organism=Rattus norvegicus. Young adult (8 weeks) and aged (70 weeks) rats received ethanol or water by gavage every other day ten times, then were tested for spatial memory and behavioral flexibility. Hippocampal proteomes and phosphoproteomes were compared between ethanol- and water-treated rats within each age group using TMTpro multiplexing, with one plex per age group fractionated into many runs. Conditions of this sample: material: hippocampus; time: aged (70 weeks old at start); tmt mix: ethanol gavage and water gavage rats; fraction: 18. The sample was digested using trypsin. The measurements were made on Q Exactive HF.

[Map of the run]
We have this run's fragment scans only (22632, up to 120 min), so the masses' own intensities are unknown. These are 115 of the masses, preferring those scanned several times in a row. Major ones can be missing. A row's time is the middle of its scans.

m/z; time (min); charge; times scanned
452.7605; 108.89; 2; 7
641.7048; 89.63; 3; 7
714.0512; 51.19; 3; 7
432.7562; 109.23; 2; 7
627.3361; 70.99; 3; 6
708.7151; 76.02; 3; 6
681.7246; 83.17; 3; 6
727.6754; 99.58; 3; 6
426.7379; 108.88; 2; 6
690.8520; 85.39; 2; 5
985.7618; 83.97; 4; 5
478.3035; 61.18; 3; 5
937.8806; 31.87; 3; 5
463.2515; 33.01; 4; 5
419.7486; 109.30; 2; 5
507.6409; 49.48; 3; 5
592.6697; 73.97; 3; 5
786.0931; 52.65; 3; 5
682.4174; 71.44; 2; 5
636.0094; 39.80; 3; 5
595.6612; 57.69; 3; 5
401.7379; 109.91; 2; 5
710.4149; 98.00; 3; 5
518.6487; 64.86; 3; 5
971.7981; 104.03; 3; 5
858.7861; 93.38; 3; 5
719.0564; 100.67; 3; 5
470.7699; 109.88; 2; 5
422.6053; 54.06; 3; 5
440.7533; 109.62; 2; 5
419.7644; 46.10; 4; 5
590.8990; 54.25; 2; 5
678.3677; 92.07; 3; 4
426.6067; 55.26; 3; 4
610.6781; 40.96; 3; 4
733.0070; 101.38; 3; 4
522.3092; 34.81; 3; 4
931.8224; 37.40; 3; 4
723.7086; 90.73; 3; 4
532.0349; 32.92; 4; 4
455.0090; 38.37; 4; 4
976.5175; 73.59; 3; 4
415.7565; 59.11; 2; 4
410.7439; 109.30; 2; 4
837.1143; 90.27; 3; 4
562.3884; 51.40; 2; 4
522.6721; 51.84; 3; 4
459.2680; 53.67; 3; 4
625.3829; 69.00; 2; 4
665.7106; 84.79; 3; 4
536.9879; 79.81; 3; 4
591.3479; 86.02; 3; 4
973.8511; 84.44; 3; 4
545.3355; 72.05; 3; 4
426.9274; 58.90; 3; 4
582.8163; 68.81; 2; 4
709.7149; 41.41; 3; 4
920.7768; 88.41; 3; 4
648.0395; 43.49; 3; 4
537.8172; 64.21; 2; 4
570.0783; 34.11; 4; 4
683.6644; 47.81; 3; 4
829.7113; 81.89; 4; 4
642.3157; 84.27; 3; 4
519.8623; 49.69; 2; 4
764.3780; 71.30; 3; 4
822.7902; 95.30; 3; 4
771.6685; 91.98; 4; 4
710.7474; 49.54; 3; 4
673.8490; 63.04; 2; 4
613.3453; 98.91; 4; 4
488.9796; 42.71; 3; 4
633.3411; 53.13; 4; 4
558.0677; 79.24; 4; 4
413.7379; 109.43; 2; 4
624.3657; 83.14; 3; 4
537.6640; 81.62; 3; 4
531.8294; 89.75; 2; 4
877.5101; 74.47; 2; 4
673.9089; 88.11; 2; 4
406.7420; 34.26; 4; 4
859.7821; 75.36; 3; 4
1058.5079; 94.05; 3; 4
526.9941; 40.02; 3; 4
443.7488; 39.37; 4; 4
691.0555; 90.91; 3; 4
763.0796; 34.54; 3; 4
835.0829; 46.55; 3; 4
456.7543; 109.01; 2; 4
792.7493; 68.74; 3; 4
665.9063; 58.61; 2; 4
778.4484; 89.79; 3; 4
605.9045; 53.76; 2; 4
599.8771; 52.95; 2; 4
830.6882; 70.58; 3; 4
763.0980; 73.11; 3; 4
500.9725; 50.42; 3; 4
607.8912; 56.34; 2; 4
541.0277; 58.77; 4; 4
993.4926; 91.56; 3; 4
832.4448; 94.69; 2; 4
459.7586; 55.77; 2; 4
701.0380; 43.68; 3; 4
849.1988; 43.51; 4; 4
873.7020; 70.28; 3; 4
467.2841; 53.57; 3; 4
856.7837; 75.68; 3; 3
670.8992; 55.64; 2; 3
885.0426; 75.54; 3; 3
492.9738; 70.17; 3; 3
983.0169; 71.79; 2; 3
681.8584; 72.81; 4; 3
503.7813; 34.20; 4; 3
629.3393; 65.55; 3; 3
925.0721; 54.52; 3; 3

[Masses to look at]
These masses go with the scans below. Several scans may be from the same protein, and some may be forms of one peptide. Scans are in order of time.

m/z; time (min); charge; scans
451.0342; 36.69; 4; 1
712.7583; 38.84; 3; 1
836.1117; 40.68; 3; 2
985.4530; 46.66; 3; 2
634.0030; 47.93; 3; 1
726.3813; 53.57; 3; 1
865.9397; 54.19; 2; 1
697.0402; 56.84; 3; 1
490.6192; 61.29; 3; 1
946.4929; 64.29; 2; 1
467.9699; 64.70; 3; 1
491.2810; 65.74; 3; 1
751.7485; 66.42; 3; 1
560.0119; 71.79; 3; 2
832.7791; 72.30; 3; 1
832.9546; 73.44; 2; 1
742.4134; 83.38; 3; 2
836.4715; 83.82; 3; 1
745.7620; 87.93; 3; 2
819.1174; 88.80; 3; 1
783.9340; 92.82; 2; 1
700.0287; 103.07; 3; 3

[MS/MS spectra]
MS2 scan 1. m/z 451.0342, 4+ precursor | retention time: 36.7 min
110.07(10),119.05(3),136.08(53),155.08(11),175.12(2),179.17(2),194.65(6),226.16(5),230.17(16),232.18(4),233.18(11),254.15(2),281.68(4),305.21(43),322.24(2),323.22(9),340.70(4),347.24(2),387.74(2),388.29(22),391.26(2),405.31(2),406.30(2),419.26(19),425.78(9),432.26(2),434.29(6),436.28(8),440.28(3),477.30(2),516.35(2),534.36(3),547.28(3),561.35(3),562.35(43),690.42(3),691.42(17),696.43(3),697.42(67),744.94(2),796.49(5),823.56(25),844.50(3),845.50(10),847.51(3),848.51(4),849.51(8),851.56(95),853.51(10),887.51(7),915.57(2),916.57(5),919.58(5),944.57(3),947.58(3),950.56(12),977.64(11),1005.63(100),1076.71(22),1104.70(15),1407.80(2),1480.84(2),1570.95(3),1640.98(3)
Putative IDs:
1) [+304.2071]-NK[+304.2071]PGVYT[-18.0106]K[+304.2071] - very likely
Fragment annotation: 534.36 is y2 | 697.42 is y3 | 796.49 is y4 | 853.51 is y5 | 950.56 is y6 | 419.26 is b1 | 851.56 is b2 | 1005.63 is b4 | 1104.70 is b5 | 434.29 is y1-17 | 516.35 is y2-18 | 340.70 is y3-17^2 | 391.26 is a1 | 823.56 is a2 | 977.64 is a4 | 1076.71 is a5 | 155.08 is int. PG | 254.15 is int. PGV | 136.08 is immonium Y | 305.21 is cleaved tag

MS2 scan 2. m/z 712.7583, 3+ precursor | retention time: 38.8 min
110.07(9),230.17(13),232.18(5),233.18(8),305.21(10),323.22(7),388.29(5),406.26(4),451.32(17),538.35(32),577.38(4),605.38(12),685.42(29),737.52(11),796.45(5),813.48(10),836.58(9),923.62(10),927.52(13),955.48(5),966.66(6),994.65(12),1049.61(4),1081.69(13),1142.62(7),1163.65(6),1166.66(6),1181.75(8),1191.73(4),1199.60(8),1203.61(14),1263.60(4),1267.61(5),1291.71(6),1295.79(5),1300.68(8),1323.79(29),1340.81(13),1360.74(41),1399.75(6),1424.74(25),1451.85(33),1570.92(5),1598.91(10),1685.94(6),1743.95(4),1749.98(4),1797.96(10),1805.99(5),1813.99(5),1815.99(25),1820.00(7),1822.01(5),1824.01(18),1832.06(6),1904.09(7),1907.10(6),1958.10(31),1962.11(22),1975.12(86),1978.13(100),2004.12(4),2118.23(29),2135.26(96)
Putative IDs:
1) [+304.2071]-K[+304.2071]VSASQNQFSK[+304.2071] - near certain
Fragment annotation: 451.32 is y1 | 538.35 is y2 | 685.42 is y3 | 813.48 is y4 | 927.52 is y5 | 1142.62 is y7 | 1300.68 is y9 | 1399.75 is y10 | 737.52 is b1 | 836.58 is b2 | 923.62 is b3 | 994.65 is b4 | 1081.69 is b5 | 605.38 is b6^2 | 1323.79 is b7 | 1451.85 is b8 | 1598.91 is b9 | 1685.94 is b10 | 796.45 is y4-17 | 1191.73 is b6-18 | 966.66 is a4 | 1295.79 is a7 | 1570.92 is a9 | 305.21 is cleaved tag

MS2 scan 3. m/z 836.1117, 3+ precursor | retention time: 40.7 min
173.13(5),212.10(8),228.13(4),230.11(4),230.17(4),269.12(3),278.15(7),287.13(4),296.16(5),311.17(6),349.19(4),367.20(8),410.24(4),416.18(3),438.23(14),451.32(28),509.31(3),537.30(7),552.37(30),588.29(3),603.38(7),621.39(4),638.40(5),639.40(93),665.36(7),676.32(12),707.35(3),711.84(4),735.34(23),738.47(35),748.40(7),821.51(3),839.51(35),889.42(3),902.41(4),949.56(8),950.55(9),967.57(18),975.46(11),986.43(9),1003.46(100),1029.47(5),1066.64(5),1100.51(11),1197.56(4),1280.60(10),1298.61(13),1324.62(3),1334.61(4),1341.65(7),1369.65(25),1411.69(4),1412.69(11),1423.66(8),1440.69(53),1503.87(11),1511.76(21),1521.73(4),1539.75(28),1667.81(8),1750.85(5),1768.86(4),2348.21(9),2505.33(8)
Putative IDs:
1) TGQEYRPGNPPTAAVQTVSTK[+304.2071] - near certain
Fragment annotation: 451.32 is y1 | 552.37 is y2 | 639.40 is y3 | 738.47 is y4 | 839.51 is y5 | 967.57 is y6 | 1066.64 is y7 | 1503.87 is y12 | 287.13 is b3 | 416.18 is b4 | 735.34 is b6 | 889.42 is b8 | 1003.46 is b9 | 1100.51 is b10 | 1197.56 is b11 | 1298.61 is b12 | 1369.65 is b13 | 1440.69 is b14 | 1539.75 is b15 | 1667.81 is b16 | 1768.86 is b17 | 621.39 is y3-18 | 821.51 is y5-18 | 949.56 is y6-18 | 950.55 is y6-17 | 269.12 is b3-18 | 986.43 is b9-17 | 1280.60 is b12-18 | 676.32 is b13-18^2 | 1423.66 is b14-17 | 711.84 is b14-18^2 | 1521.73 is b15-18 | 1750.85 is b17-18 | 707.35 is a6 | 975.46 is a9 | 1341.65 is a13 | 1412.69 is a14 | 1511.76 is a15 | 212.10 is int. NP | 228.13 is int. VQ | 230.11 is int. QT | 278.15 is int. PPT-18 | 296.16 is int. PPT | 367.20 is int. PPTA | 438.23 is int. PPTAA | 537.30 is int. PPTAAV

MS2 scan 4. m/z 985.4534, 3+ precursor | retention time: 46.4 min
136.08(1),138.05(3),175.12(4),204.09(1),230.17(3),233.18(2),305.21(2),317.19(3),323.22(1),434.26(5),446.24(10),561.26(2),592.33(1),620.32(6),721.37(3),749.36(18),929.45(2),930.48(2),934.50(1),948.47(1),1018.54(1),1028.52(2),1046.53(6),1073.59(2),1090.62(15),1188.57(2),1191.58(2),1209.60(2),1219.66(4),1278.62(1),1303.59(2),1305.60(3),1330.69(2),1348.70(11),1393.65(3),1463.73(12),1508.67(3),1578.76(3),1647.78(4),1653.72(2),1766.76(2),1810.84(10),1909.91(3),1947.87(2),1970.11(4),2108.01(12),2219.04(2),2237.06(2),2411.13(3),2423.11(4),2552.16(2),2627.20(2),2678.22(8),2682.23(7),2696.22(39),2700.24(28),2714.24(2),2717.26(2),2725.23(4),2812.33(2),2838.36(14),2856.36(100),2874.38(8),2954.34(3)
Putative IDs:
1) [+304.2071]-EGEEPTVYS[+79.9663]DDEEPK[+304.2071]DEAAR - near certain
Fragment annotation: 175.12 is y1 | 317.19 is y3 | 446.24 is y4 | 561.26 is y5 | 1090.62 is y7 | 1219.66 is y8 | 1348.70 is y9 | 1463.73 is y10 | 1578.76 is y11 | 434.26 is b1 | 620.32 is b3 | 749.36 is b4 | 1046.53 is b7 | 1209.60 is b8 | 1073.59 is y7-17 | 1330.69 is y9-18 | 1647.78 is y12-98 | 1810.84 is y13-98 | 1909.91 is y14-98 | 2108.01 is y16-98 | 2237.06 is y17-98 | 2423.11 is y19-98 | 929.45 is b6-18 | 1028.52 is b7-18 | 1191.58 is b8-18 | 1278.62 is b9-98 | 1393.65 is b10-98 | 1508.67 is b11-98 | 1766.76 is b13-98 | 2411.13 is b16-98 | 2682.23 is b19-98 | 592.33 is a3 | 721.37 is a4 | 1018.54 is a7 | 2954.34 is prec | 136.08 is immonium Y | 305.21 is cleaved tag

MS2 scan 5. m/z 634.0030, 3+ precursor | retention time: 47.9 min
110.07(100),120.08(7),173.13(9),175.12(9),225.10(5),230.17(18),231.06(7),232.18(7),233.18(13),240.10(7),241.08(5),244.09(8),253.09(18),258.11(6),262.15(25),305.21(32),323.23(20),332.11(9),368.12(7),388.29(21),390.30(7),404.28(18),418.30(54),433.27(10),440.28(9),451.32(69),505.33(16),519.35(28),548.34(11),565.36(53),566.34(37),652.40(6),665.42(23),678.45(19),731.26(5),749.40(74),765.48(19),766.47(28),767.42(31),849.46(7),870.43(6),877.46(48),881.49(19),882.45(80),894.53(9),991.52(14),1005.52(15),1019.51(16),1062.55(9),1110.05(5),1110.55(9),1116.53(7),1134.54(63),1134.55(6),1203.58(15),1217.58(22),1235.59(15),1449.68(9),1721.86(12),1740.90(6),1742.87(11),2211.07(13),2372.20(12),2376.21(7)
Putative IDs:
1) [+304.2071]-VTFDDHDTVDK[+304.2071] - near certain
Fragment annotation: 451.32 is y1 | 566.34 is y2 | 665.42 is y3 | 766.47 is y4 | 881.49 is y5 | 404.28 is b1 | 505.33 is b2 | 652.40 is b3 | 767.42 is b4 | 882.45 is b5 | 1019.51 is b6 | 1134.54 is b7 | 1235.59 is b8 | 1449.68 is b10 | 548.34 is y2-18 | 1116.53 is b7-18 | 1217.58 is b8-18 | 991.52 is a6 | 225.10 is int. DH-28 | 231.06 is int. DD | 253.09 is int. DH | 368.12 is int. DDH | 110.07 is immonium H | 120.08 is immonium F | 305.21 is cleaved tag

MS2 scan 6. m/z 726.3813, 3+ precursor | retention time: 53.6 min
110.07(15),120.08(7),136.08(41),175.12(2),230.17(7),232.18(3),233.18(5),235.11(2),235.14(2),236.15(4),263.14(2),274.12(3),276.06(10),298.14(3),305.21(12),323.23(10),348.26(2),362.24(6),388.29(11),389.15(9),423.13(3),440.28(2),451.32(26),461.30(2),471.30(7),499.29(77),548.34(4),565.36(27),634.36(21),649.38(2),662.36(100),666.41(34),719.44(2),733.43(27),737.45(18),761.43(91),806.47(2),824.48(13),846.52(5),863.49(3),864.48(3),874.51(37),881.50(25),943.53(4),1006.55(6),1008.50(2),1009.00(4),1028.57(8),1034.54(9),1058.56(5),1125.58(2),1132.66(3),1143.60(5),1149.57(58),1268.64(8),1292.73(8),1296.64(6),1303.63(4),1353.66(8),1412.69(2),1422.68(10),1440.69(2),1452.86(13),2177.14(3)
Putative IDs:
1) [+304.2071]-GHYVLC[+57.0215]DFGSATNK[+304.2071] - near certain
Fragment annotation: 451.32 is y1 | 565.36 is y2 | 666.41 is y3 | 737.45 is y4 | 824.48 is y5 | 881.50 is y6 | 1028.57 is y7 | 1143.60 is y8 | 1303.63 is y9 | 362.24 is b1 | 499.29 is b2 | 662.36 is b3 | 761.43 is b4 | 874.51 is b5 | 1034.54 is b6 | 1149.57 is b7 | 1296.64 is b8 | 1353.66 is b9 | 1440.69 is b10 | 548.34 is y2-17 | 649.38 is y3-17 | 719.44 is y4-18 | 806.47 is y5-18 | 863.49 is y6-18 | 864.48 is y6-17 | 1125.58 is y8-18 | 1422.68 is b10-18 | 471.30 is a2 | 634.36 is a3 | 733.43 is a4 | 846.52 is a5 | 1006.55 is a6 | 1268.64 is a8 | 1412.69 is a10 | 2177.14 is prec | 235.14 is int. YV-28 | 263.14 is int. YV | 274.12 is int. LC[+57.0215] | 276.06 is int. C[+57.0215]D | 389.15 is int. LC[+57.0215]D | 423.13 is int. C[+57.0215]DF | 110.07 is immonium H | 120.08 is immonium F | 136.08 is immonium Y | 305.21 is cleaved tag

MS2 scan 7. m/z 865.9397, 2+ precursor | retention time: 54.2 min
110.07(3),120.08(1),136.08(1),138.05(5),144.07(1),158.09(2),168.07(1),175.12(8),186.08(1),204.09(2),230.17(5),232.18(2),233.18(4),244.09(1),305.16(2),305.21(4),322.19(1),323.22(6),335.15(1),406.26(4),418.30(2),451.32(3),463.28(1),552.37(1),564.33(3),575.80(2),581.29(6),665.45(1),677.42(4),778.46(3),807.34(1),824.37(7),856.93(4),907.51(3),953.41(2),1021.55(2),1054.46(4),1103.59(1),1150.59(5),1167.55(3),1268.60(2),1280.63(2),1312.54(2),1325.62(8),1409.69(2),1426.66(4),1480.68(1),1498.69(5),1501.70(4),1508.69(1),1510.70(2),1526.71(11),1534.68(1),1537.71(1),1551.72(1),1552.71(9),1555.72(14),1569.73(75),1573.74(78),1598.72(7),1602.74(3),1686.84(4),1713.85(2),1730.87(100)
Putative IDs:
1) [+304.2071]-TGTLTENEMQFR - near certain
Fragment annotation: 175.12 is y1 | 322.19 is y2 | 581.29 is y4 | 824.37 is y6 | 953.41 is y7 | 1054.46 is y8 | 1167.55 is y9 | 1268.60 is y10 | 1325.62 is y11 | 406.26 is b1 | 463.28 is b2 | 564.33 is b3 | 677.42 is b4 | 778.46 is b5 | 907.51 is b6 | 1021.55 is b7 | 1150.59 is b8 | 1409.69 is b10 | 158.09 is y1-17 | 305.16 is y2-17 | 807.34 is y6-17 | 856.93 is prec-18^2 | 1730.87 is prec | 120.08 is immonium F | 305.21 is cleaved tag

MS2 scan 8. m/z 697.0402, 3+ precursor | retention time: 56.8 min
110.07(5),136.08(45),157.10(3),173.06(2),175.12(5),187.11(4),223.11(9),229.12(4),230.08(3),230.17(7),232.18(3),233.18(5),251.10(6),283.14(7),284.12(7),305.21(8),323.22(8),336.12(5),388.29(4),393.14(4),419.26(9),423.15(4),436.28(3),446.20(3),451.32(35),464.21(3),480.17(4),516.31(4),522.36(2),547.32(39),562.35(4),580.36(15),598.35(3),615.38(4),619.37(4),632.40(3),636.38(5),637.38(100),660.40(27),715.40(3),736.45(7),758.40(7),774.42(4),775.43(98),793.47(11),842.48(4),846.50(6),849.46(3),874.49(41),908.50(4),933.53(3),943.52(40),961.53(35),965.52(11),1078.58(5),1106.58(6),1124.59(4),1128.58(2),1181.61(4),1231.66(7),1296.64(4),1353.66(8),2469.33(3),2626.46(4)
Putative IDs:
1) [+304.2071]-NQLDVSYGDGVGEK[+304.2071] - near certain
Fragment annotation: 451.32 is y1 | 580.36 is y2 | 637.38 is y3 | 736.45 is y4 | 793.47 is y5 | 908.50 is y6 | 965.52 is y7 | 1128.58 is y8 | 419.26 is b1 | 547.32 is b2 | 660.40 is b3 | 775.43 is b4 | 874.49 is b5 | 961.53 is b6 | 1124.59 is b7 | 1181.61 is b8 | 1296.64 is b9 | 1353.66 is b10 | 562.35 is y2-18 | 619.37 is y3-18 | 758.40 is b4-17 | 943.52 is b6-18 | 1106.58 is b7-18 | 632.40 is a3 | 846.50 is a5 | 933.53 is a6 | 157.10 is int. GV | 173.06 is int. GD | 187.11 is int. VS | 223.11 is int. SY-28 | 229.12 is int. LD | 230.08 is int. GDG | 251.10 is int. SY | 336.12 is int. YGD | 393.14 is int. YGDG | 423.15 is int. SYGD | 136.08 is immonium Y | 305.21 is cleaved tag

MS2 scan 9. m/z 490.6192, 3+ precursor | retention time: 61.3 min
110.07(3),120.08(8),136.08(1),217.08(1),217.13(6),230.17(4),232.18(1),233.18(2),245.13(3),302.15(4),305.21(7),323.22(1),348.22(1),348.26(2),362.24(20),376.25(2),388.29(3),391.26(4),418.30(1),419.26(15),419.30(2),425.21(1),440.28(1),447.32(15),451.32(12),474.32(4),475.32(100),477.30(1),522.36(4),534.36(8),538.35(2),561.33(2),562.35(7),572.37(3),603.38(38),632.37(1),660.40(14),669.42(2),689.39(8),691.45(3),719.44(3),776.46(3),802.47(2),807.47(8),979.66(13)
Putative IDs:
1) [+304.2071]-GLPFGC[+57.0215]T[-18.0106]K[+304.2071] - very likely
Fragment annotation: 451.32 is y1 | 534.36 is y2 | 362.24 is b1 | 475.32 is b2 | 572.37 is b3 | 719.44 is b4 | 776.46 is b5 | 447.32 is a2 | 691.45 is a4 | 217.13 is int. PF-28 | 245.13 is int. PF | 302.15 is int. PFG | 120.08 is immonium F | 305.21 is cleaved tag

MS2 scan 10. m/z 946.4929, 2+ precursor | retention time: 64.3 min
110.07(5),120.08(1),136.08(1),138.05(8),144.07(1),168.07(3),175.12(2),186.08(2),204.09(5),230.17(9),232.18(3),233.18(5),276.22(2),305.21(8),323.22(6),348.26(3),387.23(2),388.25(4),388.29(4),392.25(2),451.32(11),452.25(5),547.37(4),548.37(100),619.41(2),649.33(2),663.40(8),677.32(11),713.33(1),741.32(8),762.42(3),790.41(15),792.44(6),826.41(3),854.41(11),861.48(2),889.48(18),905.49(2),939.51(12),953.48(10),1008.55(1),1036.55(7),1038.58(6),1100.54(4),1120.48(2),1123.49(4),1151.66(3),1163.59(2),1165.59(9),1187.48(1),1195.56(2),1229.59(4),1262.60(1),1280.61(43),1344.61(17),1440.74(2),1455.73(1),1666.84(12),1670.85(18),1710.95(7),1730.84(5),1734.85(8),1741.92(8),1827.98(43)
Putative IDs:
1) [+304.2071]-M[+15.9949]C[+57.0215]EIVFEDPK[+304.2071] - near certain
Fragment annotation: 451.32 is y1 | 548.37 is y2 | 663.40 is y3 | 792.44 is y4 | 939.51 is y5 | 1038.58 is y6 | 1151.66 is y7 | 1440.74 is y9 | 452.25 is b1 | 741.32 is b3 | 854.41 is b4 | 953.48 is b5 | 1100.54 is b6 | 1229.59 is b7 | 1344.61 is b8 | 677.32 is b3-64 | 790.41 is b4-64 | 889.48 is b5-64 | 1036.55 is b6-64 | 1165.59 is b7-64 | 1280.61 is b8-64 | 713.33 is a3 | 826.41 is a4 | 120.08 is immonium F | 305.21 is cleaved tag

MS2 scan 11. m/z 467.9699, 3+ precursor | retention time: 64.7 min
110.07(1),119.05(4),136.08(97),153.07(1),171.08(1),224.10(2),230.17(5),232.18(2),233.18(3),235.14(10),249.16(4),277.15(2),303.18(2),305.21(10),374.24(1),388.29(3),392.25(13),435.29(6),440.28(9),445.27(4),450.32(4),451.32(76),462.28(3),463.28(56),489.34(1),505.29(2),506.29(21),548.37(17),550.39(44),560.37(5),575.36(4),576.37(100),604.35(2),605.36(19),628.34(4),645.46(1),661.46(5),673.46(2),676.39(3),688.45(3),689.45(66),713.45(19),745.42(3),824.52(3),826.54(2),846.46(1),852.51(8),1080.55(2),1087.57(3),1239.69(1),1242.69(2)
Putative IDs:
1) [+304.2071]-SAILYVK[+304.2071] - near certain
Fragment annotation: 451.32 is y1 | 550.39 is y2 | 713.45 is y3 | 826.54 is y4 | 392.25 is b1 | 463.28 is b2 | 576.37 is b3 | 689.45 is b4 | 852.51 is b5 | 445.27 is b2-18 | 435.29 is a2 | 548.37 is a3 | 661.46 is a4 | 824.52 is a5 | 249.16 is int. LY-28 | 277.15 is int. LY | 136.08 is immonium Y | 305.21 is cleaved tag

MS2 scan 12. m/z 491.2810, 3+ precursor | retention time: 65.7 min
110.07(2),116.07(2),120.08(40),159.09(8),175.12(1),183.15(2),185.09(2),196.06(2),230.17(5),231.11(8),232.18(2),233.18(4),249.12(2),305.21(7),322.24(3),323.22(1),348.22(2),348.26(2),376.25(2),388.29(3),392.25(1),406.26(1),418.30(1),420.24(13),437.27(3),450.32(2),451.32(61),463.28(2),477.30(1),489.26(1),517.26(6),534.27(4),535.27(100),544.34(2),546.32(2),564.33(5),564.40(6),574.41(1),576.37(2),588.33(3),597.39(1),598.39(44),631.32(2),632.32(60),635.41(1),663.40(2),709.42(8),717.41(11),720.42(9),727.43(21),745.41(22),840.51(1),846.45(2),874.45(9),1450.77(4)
Putative IDs:
1) [+304.2071]-DDPLEFK[+304.2071] - near certain
Fragment annotation: 451.32 is y1 | 598.39 is y2 | 727.43 is y3 | 840.51 is y4 | 420.24 is b1 | 535.27 is b2 | 632.32 is b3 | 745.41 is b4 | 874.45 is b5 | 709.42 is y3-18 | 517.26 is b2-18 | 392.25 is a1 | 717.41 is a4 | 846.45 is a5 | 120.08 is immonium F | 305.21 is cleaved tag

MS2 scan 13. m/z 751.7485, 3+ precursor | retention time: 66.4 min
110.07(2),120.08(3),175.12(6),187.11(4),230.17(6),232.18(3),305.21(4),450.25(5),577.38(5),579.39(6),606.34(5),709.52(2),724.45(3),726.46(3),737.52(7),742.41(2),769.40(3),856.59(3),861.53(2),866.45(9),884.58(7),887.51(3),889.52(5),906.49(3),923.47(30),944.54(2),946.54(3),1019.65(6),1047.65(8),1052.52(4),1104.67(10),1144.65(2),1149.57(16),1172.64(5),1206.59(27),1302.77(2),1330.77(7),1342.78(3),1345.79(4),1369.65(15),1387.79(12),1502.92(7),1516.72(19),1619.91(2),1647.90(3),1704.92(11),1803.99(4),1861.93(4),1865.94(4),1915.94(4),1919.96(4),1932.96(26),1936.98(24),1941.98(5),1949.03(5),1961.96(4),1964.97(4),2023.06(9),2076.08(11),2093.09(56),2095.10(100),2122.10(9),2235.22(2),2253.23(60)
Putative IDs:
1) [+304.2071]-K[+304.2071]FYGPEGPYGVFAGR - near certain
Fragment annotation: 175.12 is y1 | 450.25 is y4 | 606.34 is y6 | 769.40 is y7 | 866.45 is y8 | 923.47 is y9 | 1052.52 is y10 | 1149.57 is y11 | 1206.59 is y12 | 1369.65 is y13 | 1516.72 is y14 | 737.52 is b1 | 884.58 is b2 | 1047.65 is b3 | 1104.67 is b4 | 1330.77 is b6 | 1387.79 is b7 | 1647.90 is b9 | 1704.92 is b10 | 1803.99 is b11 | 709.52 is a1 | 856.59 is a2 | 1019.65 is a3 | 1302.77 is a6 | 1619.91 is a9 | 2253.23 is prec | 120.08 is immonium F | 305.21 is cleaved tag

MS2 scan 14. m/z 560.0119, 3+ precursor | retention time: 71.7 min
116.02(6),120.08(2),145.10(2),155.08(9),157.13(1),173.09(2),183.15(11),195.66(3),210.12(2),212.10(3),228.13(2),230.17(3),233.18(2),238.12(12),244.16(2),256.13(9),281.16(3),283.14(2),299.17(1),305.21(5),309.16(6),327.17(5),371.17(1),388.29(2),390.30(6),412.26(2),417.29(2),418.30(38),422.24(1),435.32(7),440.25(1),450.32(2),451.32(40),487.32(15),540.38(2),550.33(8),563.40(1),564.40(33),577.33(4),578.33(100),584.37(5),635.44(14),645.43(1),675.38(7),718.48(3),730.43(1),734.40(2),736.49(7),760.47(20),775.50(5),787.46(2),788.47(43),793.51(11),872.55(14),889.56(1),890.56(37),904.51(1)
Putative IDs:
1) [+304.2071]-IC[+57.0215]PLPGTALK[+304.2071] - near certain
Fragment annotation: 451.32 is y1 | 564.40 is y2 | 635.44 is y3 | 736.49 is y4 | 793.51 is y5 | 890.56 is y6 | 418.30 is b1 | 578.33 is b2 | 675.38 is b3 | 788.47 is b4 | 718.48 is y4-18 | 775.50 is y5-18 | 872.55 is y6-18 | 390.30 is a1 | 550.33 is a2 | 760.47 is a4 | 145.10 is int. TA-28 | 155.08 is int. PG | 173.09 is int. TA | 238.12 is int. PGT-18 | 256.13 is int. PGT | 327.17 is int. PGTA | 371.17 is int. C[+57.0215]PL | 440.25 is int. PGTAL | 305.21 is cleaved tag

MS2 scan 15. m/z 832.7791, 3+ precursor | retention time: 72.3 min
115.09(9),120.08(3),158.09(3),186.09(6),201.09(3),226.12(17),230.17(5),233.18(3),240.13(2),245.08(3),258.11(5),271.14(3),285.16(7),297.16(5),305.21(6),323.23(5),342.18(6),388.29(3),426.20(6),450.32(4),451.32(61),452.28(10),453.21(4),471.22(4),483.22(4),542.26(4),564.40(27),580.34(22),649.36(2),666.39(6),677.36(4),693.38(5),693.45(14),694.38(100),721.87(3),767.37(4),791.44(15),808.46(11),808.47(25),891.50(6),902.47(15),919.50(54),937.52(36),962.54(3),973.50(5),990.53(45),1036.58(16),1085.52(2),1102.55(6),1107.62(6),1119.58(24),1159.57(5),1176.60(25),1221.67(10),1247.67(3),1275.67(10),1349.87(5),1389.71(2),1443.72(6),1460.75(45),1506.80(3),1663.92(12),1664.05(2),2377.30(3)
Putative IDs:
1) [+304.2071]-FQNPQAEGVNAVEDEIK[+304.2071] - near certain
Fragment annotation: 451.32 is y1 | 564.40 is y2 | 693.45 is y3 | 808.47 is y4 | 937.52 is y5 | 1036.58 is y6 | 1107.62 is y7 | 1221.67 is y8 | 1506.80 is y11 | 452.28 is b1 | 580.34 is b2 | 694.38 is b3 | 791.44 is b4 | 919.50 is b5 | 990.53 is b6 | 1119.58 is b7 | 1176.60 is b8 | 1275.67 is b9 | 1389.71 is b10 | 1460.75 is b11 | 677.36 is b3-17 | 902.47 is b5-17 | 973.50 is b6-17 | 1102.55 is b7-17 | 1159.57 is b8-17 | 1443.72 is b11-17 | 666.39 is a3 | 891.50 is a5 | 962.54 is a6 | 1247.67 is a9 | 158.09 is int. NA-28 | 186.09 is int. NA | 201.09 is int. AE | 226.12 is int. PQ | 245.08 is int. ED | 258.11 is int. AEG | 271.14 is int. GVN | 285.16 is int. VNA | 297.16 is int. PQA | 342.18 is int. GVNA | 426.20 is int. PQAE | 483.22 is int. PQAEG | 120.08 is immonium F | 305.21 is cleaved tag

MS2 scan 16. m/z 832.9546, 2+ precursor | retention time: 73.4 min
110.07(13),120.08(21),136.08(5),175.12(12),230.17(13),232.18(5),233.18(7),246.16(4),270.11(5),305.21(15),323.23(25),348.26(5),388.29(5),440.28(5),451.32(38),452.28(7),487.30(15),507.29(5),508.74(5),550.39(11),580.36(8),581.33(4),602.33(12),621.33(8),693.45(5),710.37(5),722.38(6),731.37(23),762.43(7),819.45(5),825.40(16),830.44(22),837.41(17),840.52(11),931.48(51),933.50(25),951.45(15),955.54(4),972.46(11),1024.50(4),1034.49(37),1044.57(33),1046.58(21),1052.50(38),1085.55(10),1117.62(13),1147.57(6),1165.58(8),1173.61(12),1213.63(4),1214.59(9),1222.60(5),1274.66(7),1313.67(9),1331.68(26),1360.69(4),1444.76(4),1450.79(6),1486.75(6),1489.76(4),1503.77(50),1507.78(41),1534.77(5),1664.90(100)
Putative IDs:
1) [+304.2071]-FEEDFIEK[+304.2071] - near certain
Fragment annotation: 451.32 is y1 | 580.36 is y2 | 693.45 is y3 | 840.52 is y4 | 955.54 is y5 | 1213.63 is y7 | 452.28 is b1 | 581.33 is b2 | 710.37 is b3 | 825.40 is b4 | 972.46 is b5 | 1085.55 is b6 | 1214.59 is b7 | 1664.90 is prec | 120.08 is immonium F | 305.21 is cleaved tag

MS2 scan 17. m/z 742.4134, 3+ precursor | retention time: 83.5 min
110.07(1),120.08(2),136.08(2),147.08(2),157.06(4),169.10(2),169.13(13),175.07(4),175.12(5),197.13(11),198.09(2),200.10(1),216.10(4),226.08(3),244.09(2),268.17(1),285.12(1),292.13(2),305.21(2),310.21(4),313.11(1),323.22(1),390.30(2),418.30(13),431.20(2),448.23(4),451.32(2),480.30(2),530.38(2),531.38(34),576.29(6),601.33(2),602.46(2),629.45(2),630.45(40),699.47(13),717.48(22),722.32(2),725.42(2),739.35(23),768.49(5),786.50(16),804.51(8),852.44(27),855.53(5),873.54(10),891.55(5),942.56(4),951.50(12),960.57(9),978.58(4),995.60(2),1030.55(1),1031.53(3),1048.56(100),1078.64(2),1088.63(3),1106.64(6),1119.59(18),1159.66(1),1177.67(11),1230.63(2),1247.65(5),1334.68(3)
Putative IDs:
1) [+304.2071]-LIVSSSSQAPVIYQWSR - near certain
Fragment annotation: 175.12 is y1 | 448.23 is y3 | 576.29 is y4 | 739.35 is y5 | 852.44 is y6 | 951.50 is y7 | 1048.56 is y8 | 1119.59 is y9 | 1247.65 is y10 | 1334.68 is y11 | 418.30 is b1 | 531.38 is b2 | 630.45 is b3 | 717.48 is b4 | 804.51 is b5 | 891.55 is b6 | 978.58 is b7 | 1106.64 is b8 | 1177.67 is b9 | 431.20 is y3-17 | 722.32 is y5-17 | 1030.55 is y8-18 | 1031.53 is y8-17 | 1230.63 is y10-17 | 699.47 is b4-18 | 786.50 is b5-18 | 873.54 is b6-18 | 960.57 is b7-18 | 1088.63 is b8-18 | 1159.66 is b9-18 | 390.30 is a1 | 602.46 is a3 | 1078.64 is a8 | 147.08 is int. SS-28 | 157.06 is int. SS-18 | 169.10 is int. AP | 169.13 is int. PV-28 | 175.07 is int. SS | 197.13 is int. PV | 198.09 is int. SQ-18 | 200.10 is int. QA | 216.10 is int. SQ | 268.17 is int. APV | 292.13 is int. YQ | 310.21 is int. PVI | 601.33 is int. PVIYQ | 136.08 is immonium Y | 305.21 is cleaved tag

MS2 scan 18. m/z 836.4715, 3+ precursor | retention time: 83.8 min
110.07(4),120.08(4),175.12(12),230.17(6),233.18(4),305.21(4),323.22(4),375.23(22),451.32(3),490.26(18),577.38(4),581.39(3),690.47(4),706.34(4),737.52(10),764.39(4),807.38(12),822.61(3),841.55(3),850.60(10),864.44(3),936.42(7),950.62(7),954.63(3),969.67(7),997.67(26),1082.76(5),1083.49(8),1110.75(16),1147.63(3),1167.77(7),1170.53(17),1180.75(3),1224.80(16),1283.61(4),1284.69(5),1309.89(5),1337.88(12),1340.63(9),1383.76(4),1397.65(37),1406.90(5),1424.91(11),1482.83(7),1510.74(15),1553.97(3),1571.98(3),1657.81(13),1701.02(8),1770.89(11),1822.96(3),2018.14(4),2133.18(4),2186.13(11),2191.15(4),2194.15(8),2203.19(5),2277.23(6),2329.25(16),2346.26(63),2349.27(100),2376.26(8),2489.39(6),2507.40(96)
Putative IDs:
1) [+304.2071]-K[+304.2071]LFIGGLSFETTDDSLR - near certain
Fragment annotation: 175.12 is y1 | 375.23 is y3 | 490.26 is y4 | 706.34 is y6 | 807.38 is y7 | 936.42 is y8 | 1083.49 is y9 | 1170.53 is y10 | 1283.61 is y11 | 1340.63 is y12 | 1397.65 is y13 | 1510.74 is y14 | 1657.81 is y15 | 1770.89 is y16 | 737.52 is b1 | 850.60 is b2 | 997.67 is b3 | 1110.75 is b4 | 1167.77 is b5 | 1224.80 is b6 | 1337.88 is b7 | 1424.91 is b8 | 1571.98 is b9 | 1701.02 is b10 | 2018.14 is b13 | 2133.18 is b14 | 1406.90 is b8-18 | 1553.97 is b9-18 | 2203.19 is b15-17 | 822.61 is a2 | 969.67 is a3 | 1082.76 is a4 | 1309.89 is a7 | 2507.40 is prec | 120.08 is immonium F | 305.21 is cleaved tag

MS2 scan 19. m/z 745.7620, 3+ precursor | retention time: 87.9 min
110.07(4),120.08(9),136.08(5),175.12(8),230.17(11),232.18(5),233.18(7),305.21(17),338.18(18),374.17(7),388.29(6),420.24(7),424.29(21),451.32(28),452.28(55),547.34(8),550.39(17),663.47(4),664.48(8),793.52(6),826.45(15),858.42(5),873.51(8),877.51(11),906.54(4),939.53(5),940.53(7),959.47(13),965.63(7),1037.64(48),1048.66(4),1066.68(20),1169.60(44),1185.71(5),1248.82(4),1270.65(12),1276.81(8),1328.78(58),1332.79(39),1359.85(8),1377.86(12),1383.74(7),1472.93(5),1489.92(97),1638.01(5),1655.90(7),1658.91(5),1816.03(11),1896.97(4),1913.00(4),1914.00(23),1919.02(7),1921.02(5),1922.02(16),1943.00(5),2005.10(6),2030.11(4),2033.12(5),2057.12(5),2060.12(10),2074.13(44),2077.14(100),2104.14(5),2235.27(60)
Putative IDs:
1) [+304.2071]-DK[+304.2071]LTPITIFMEYR - near certain
Fragment annotation: 175.12 is y1 | 338.18 is y2 | 858.42 is y6 | 959.47 is y7 | 1169.60 is y9 | 1270.65 is y10 | 1383.74 is y11 | 1816.03 is y12 | 420.24 is b1 | 965.63 is b3 | 1066.68 is b4 | 1276.81 is b6 | 1377.86 is b7 | 1638.01 is b9 | 1048.66 is b4-18 | 1359.85 is b7-18 | 1472.93 is b8-18 | 1248.82 is a6 | 2235.27 is prec | 120.08 is immonium F | 136.08 is immonium Y | 305.21 is cleaved tag

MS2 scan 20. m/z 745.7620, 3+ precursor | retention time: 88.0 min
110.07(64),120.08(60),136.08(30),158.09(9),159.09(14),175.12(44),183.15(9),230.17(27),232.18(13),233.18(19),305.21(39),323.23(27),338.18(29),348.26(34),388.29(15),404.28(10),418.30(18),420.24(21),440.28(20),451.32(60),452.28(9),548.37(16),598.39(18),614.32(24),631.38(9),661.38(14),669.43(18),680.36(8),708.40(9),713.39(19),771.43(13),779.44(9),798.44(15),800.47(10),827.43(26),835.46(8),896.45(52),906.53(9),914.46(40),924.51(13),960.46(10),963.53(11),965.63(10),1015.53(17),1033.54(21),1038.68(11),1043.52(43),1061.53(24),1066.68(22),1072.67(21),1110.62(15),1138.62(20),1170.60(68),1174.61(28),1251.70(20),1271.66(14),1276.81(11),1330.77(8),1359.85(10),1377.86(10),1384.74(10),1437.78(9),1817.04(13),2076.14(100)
Same precursor as scan 19 and at about the same time. Recurring here: scan 19's b1, b3, b4, b6, b7, y1 and y2.
Putative IDs:
1) [+304.2071]-DK[+304.2071]LTPITIFMEYR - near certain
Fragment annotation: 175.12 is y1 | 338.18 is y2 | 420.24 is b1 | 965.63 is b3 | 1066.68 is b4 | 1276.81 is b6 | 1377.86 is b7 | 158.09 is y1-17 | 1359.85 is b7-18 | 1038.68 is a4 | 120.08 is immonium F | 136.08 is immonium Y | 305.21 is cleaved tag

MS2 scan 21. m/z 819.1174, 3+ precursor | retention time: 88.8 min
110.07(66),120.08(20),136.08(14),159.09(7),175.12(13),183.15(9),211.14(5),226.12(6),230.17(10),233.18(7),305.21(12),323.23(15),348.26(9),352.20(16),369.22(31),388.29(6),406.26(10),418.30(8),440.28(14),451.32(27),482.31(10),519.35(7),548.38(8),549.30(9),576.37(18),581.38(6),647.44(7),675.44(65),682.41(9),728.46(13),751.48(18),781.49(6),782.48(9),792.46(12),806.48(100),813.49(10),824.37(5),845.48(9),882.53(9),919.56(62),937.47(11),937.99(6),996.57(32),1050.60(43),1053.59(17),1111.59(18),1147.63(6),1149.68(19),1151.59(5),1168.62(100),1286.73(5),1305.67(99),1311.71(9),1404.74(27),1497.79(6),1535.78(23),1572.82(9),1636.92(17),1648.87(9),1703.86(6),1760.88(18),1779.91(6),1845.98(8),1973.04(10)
Putative IDs:
1) [+304.2071]-TIGVMIMVHGDNMGLVLPPR via the M+1 peak - near certain
Fragment annotation: 175.12 is y1 | 369.22 is y3 | 482.31 is y4 | 581.38 is y5 | 751.48 is y7 | 882.53 is y8 | 996.57 is y9 | 1111.59 is y10 | 1168.62 is y11 | 1305.67 is y12 | 1404.74 is y13 | 1535.78 is y14 | 1648.87 is y15 | 1779.91 is y16 | 406.26 is b1 | 519.35 is b2 | 576.37 is b3 | 675.44 is b4 | 806.48 is b5 | 919.56 is b6 | 1050.60 is b7 | 1149.68 is b8 | 1286.73 is b9 | 1572.82 is b12 | 1703.86 is b13 | 1760.88 is b14 | 1973.04 is b16 | 352.20 is y3-17 | 1151.59 is y11-17 | 548.38 is a3 | 647.44 is a4 | 183.15 is int. LP-28 | 211.14 is int. LP | 110.07 is immonium H | 305.21 is cleaved tag

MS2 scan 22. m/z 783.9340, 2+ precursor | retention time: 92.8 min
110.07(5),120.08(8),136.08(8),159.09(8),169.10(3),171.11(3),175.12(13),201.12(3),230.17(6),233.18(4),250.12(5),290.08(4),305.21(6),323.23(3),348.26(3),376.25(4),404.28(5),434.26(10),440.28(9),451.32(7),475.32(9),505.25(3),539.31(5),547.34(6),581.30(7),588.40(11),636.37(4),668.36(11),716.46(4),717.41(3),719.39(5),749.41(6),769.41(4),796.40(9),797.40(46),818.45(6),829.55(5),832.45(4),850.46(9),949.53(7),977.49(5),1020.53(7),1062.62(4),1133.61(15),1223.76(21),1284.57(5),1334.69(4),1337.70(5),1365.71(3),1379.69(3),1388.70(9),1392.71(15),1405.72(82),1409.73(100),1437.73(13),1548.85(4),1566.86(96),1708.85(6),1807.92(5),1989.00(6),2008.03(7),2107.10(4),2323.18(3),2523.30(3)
Putative IDs:
1) [+304.2071]-ELW[+15.9949]TVLSGWR - toss-up
Fragment annotation: 175.12 is y1 | 505.25 is y4 | 717.41 is y6 | 818.45 is y7 | 1020.53 is y8 | 1133.61 is y9 | 434.26 is b1 | 547.34 is b2 | 749.41 is b3 | 850.46 is b4 | 949.53 is b5 | 1062.62 is b6 | 832.45 is b4-18 | 1566.86 is prec | 159.09 is immonium W | 305.21 is cleaved tag

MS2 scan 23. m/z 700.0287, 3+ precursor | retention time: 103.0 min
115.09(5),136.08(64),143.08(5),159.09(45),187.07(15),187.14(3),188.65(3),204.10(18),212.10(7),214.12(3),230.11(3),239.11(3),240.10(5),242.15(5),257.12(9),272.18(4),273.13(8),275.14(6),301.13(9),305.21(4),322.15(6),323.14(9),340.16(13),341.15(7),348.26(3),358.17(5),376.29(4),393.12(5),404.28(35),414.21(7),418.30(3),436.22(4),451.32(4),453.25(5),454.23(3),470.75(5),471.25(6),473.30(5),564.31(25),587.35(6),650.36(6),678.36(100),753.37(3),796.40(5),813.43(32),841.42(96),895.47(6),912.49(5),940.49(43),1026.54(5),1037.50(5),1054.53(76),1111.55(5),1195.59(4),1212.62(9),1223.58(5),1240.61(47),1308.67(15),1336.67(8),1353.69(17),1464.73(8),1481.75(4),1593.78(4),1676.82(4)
Putative IDs:
1) [+304.2071]-VC[+57.0215]NYVNWIQQTIAAN - near certain
Fragment annotation: 204.10 is y2 | 275.14 is y3 | 404.28 is b1 | 564.31 is b2 | 678.36 is b3 | 841.42 is b4 | 940.49 is b5 | 1054.53 is b6 | 1240.61 is b7 | 1353.69 is b8 | 1481.75 is b9 | 187.07 is y2-17 | 257.12 is y3-18 | 471.25 is y5-18 | 1026.54 is y9-18 | 1037.50 is b6-17 | 1223.58 is b7-17 | 1336.67 is b8-17 | 1464.73 is b9-17 | 376.29 is a1 | 650.36 is a3 | 813.43 is a4 | 912.49 is a5 | 1212.62 is a7 | 115.09 is int. AA-28 | 143.08 is int. AA | 212.10 is int. QT-18 | 214.12 is int. VN | 230.11 is int. QT | 242.15 is int. IQ | 273.13 is int. NW-28 | 301.13 is int. NW | 340.16 is int. QQT-18 | 358.17 is int. QQT | 414.21 is int. NWI | 136.08 is immonium Y | 159.09 is immonium W | 305.21 is cleaved tag

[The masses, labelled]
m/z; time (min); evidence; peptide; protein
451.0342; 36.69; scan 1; [+304.2071]-NK[+304.2071]PGVYT[-18.0106]K[+304.2071]; Trypsin (P00761) of Sus scrofa, a contaminant
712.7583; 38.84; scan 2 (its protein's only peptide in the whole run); [+304.2071]-K[+304.2071]VSASQNQFSK[+304.2071]; Itgam (rests on one peptide)
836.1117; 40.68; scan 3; TGQEYRPGNPPTAAVQTVSTK[+304.2071]; Eprs1
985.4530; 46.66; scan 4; [+304.2071]-EGEEPTVYS[+79.9663]DDEEPK[+304.2071]DEAAR; Pgrmc1
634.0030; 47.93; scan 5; [+304.2071]-VTFDDHDTVDK[+304.2071]; Hnrnpa3
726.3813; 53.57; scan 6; [+304.2071]-GHYVLC[+57.0215]DFGSATNK[+304.2071]; Aak1
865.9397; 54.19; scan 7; [+304.2071]-TGTLTENEMQFR; Atp11b
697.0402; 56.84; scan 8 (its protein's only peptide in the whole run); [+304.2071]-NQLDVSYGDGVGEK[+304.2071]; Afmid (rests on one peptide)
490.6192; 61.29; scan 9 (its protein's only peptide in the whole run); [+304.2071]-GLPFGC[+57.0215]T[-18.0106]K[+304.2071]; Hnrnpf (rests on one peptide)
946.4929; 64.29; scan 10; [+304.2071]-M[+15.9949]C[+57.0215]EIVFEDPK[+304.2071]; Eprs1
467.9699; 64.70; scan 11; [+304.2071]-SAILYVK[+304.2071]; Itgav
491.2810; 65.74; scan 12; [+304.2071]-DDPLEFK[+304.2071]; Itgav
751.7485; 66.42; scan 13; [+304.2071]-K[+304.2071]FYGPEGPYGVFAGR; Pgrmc1
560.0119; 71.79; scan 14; [+304.2071]-IC[+57.0215]PLPGTALK[+304.2071]; Itgav
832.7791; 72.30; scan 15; [+304.2071]-FQNPQAEGVNAVEDEIK[+304.2071]; Aak1
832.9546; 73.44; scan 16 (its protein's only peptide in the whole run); [+304.2071]-FEEDFIEK[+304.2071]; Snx33 (rests on one peptide)
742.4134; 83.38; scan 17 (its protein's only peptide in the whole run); [+304.2071]-LIVSSSSQAPVIYQWSR; Lgi3 (rests on one peptide)
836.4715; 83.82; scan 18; [+304.2071]-K[+304.2071]LFIGGLSFETTDDSLR; Hnrnpa3
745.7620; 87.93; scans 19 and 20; [+304.2071]-DK[+304.2071]LTPITIFMEYR; Itgav
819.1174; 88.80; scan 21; [+304.2071]-TIGVMIMVHGDNMGLVLPPR via the M+1 peak; Eprs1
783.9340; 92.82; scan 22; [+304.2071]-ELW[+15.9949]TVLSGWR (only a guess); Sri, if the peptide is right
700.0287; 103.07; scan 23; [+304.2071]-VC[+57.0215]NYVNWIQQTIAAN; Trypsin (P00761) of Sus scrofa, a contaminant

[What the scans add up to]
- Scans 1 and 23: 2 peptides of Trypsin (P00761, Sus scrofa), a common contaminant. These scans cover residues 209-231 of its 231 residues.
- Scans 3, 10 and 21: 3 peptides of Bifunctional glutamate/proline--tRNA ligase (Eprs1, A0A8I6GJ92). These scans cover residues 802-822, 1258-1267 and 1286-1305 of its 1519 residues.
- Scans 4 and 13: 2 peptides of Membrane-associated progesterone receptor component 1 (Pgrmc1, P70580). These scans cover residues 105-119 and 173-192 of its 195 residues.
- Scans 5 and 18: 2 peptides of Heterogeneous nuclear ribonucleoprotein A3 (Hnrnpa3, Q6URK4). These scans cover residues 36-52 and 172-182 of its 379 residues.
- Scans 6 and 15: 2 peptides of AP2-associated protein kinase 1 (Aak1, P0C1X8). These scans cover residues 188-218 of its 962 residues.
- Scans 11, 12, 14, 19 and 20: 4 peptides of Integrin subunit alpha V (Itgav, F1LZX9). These scans cover residues 113-119, 490-499, 580-592 and 919-925 of its 1043 residues.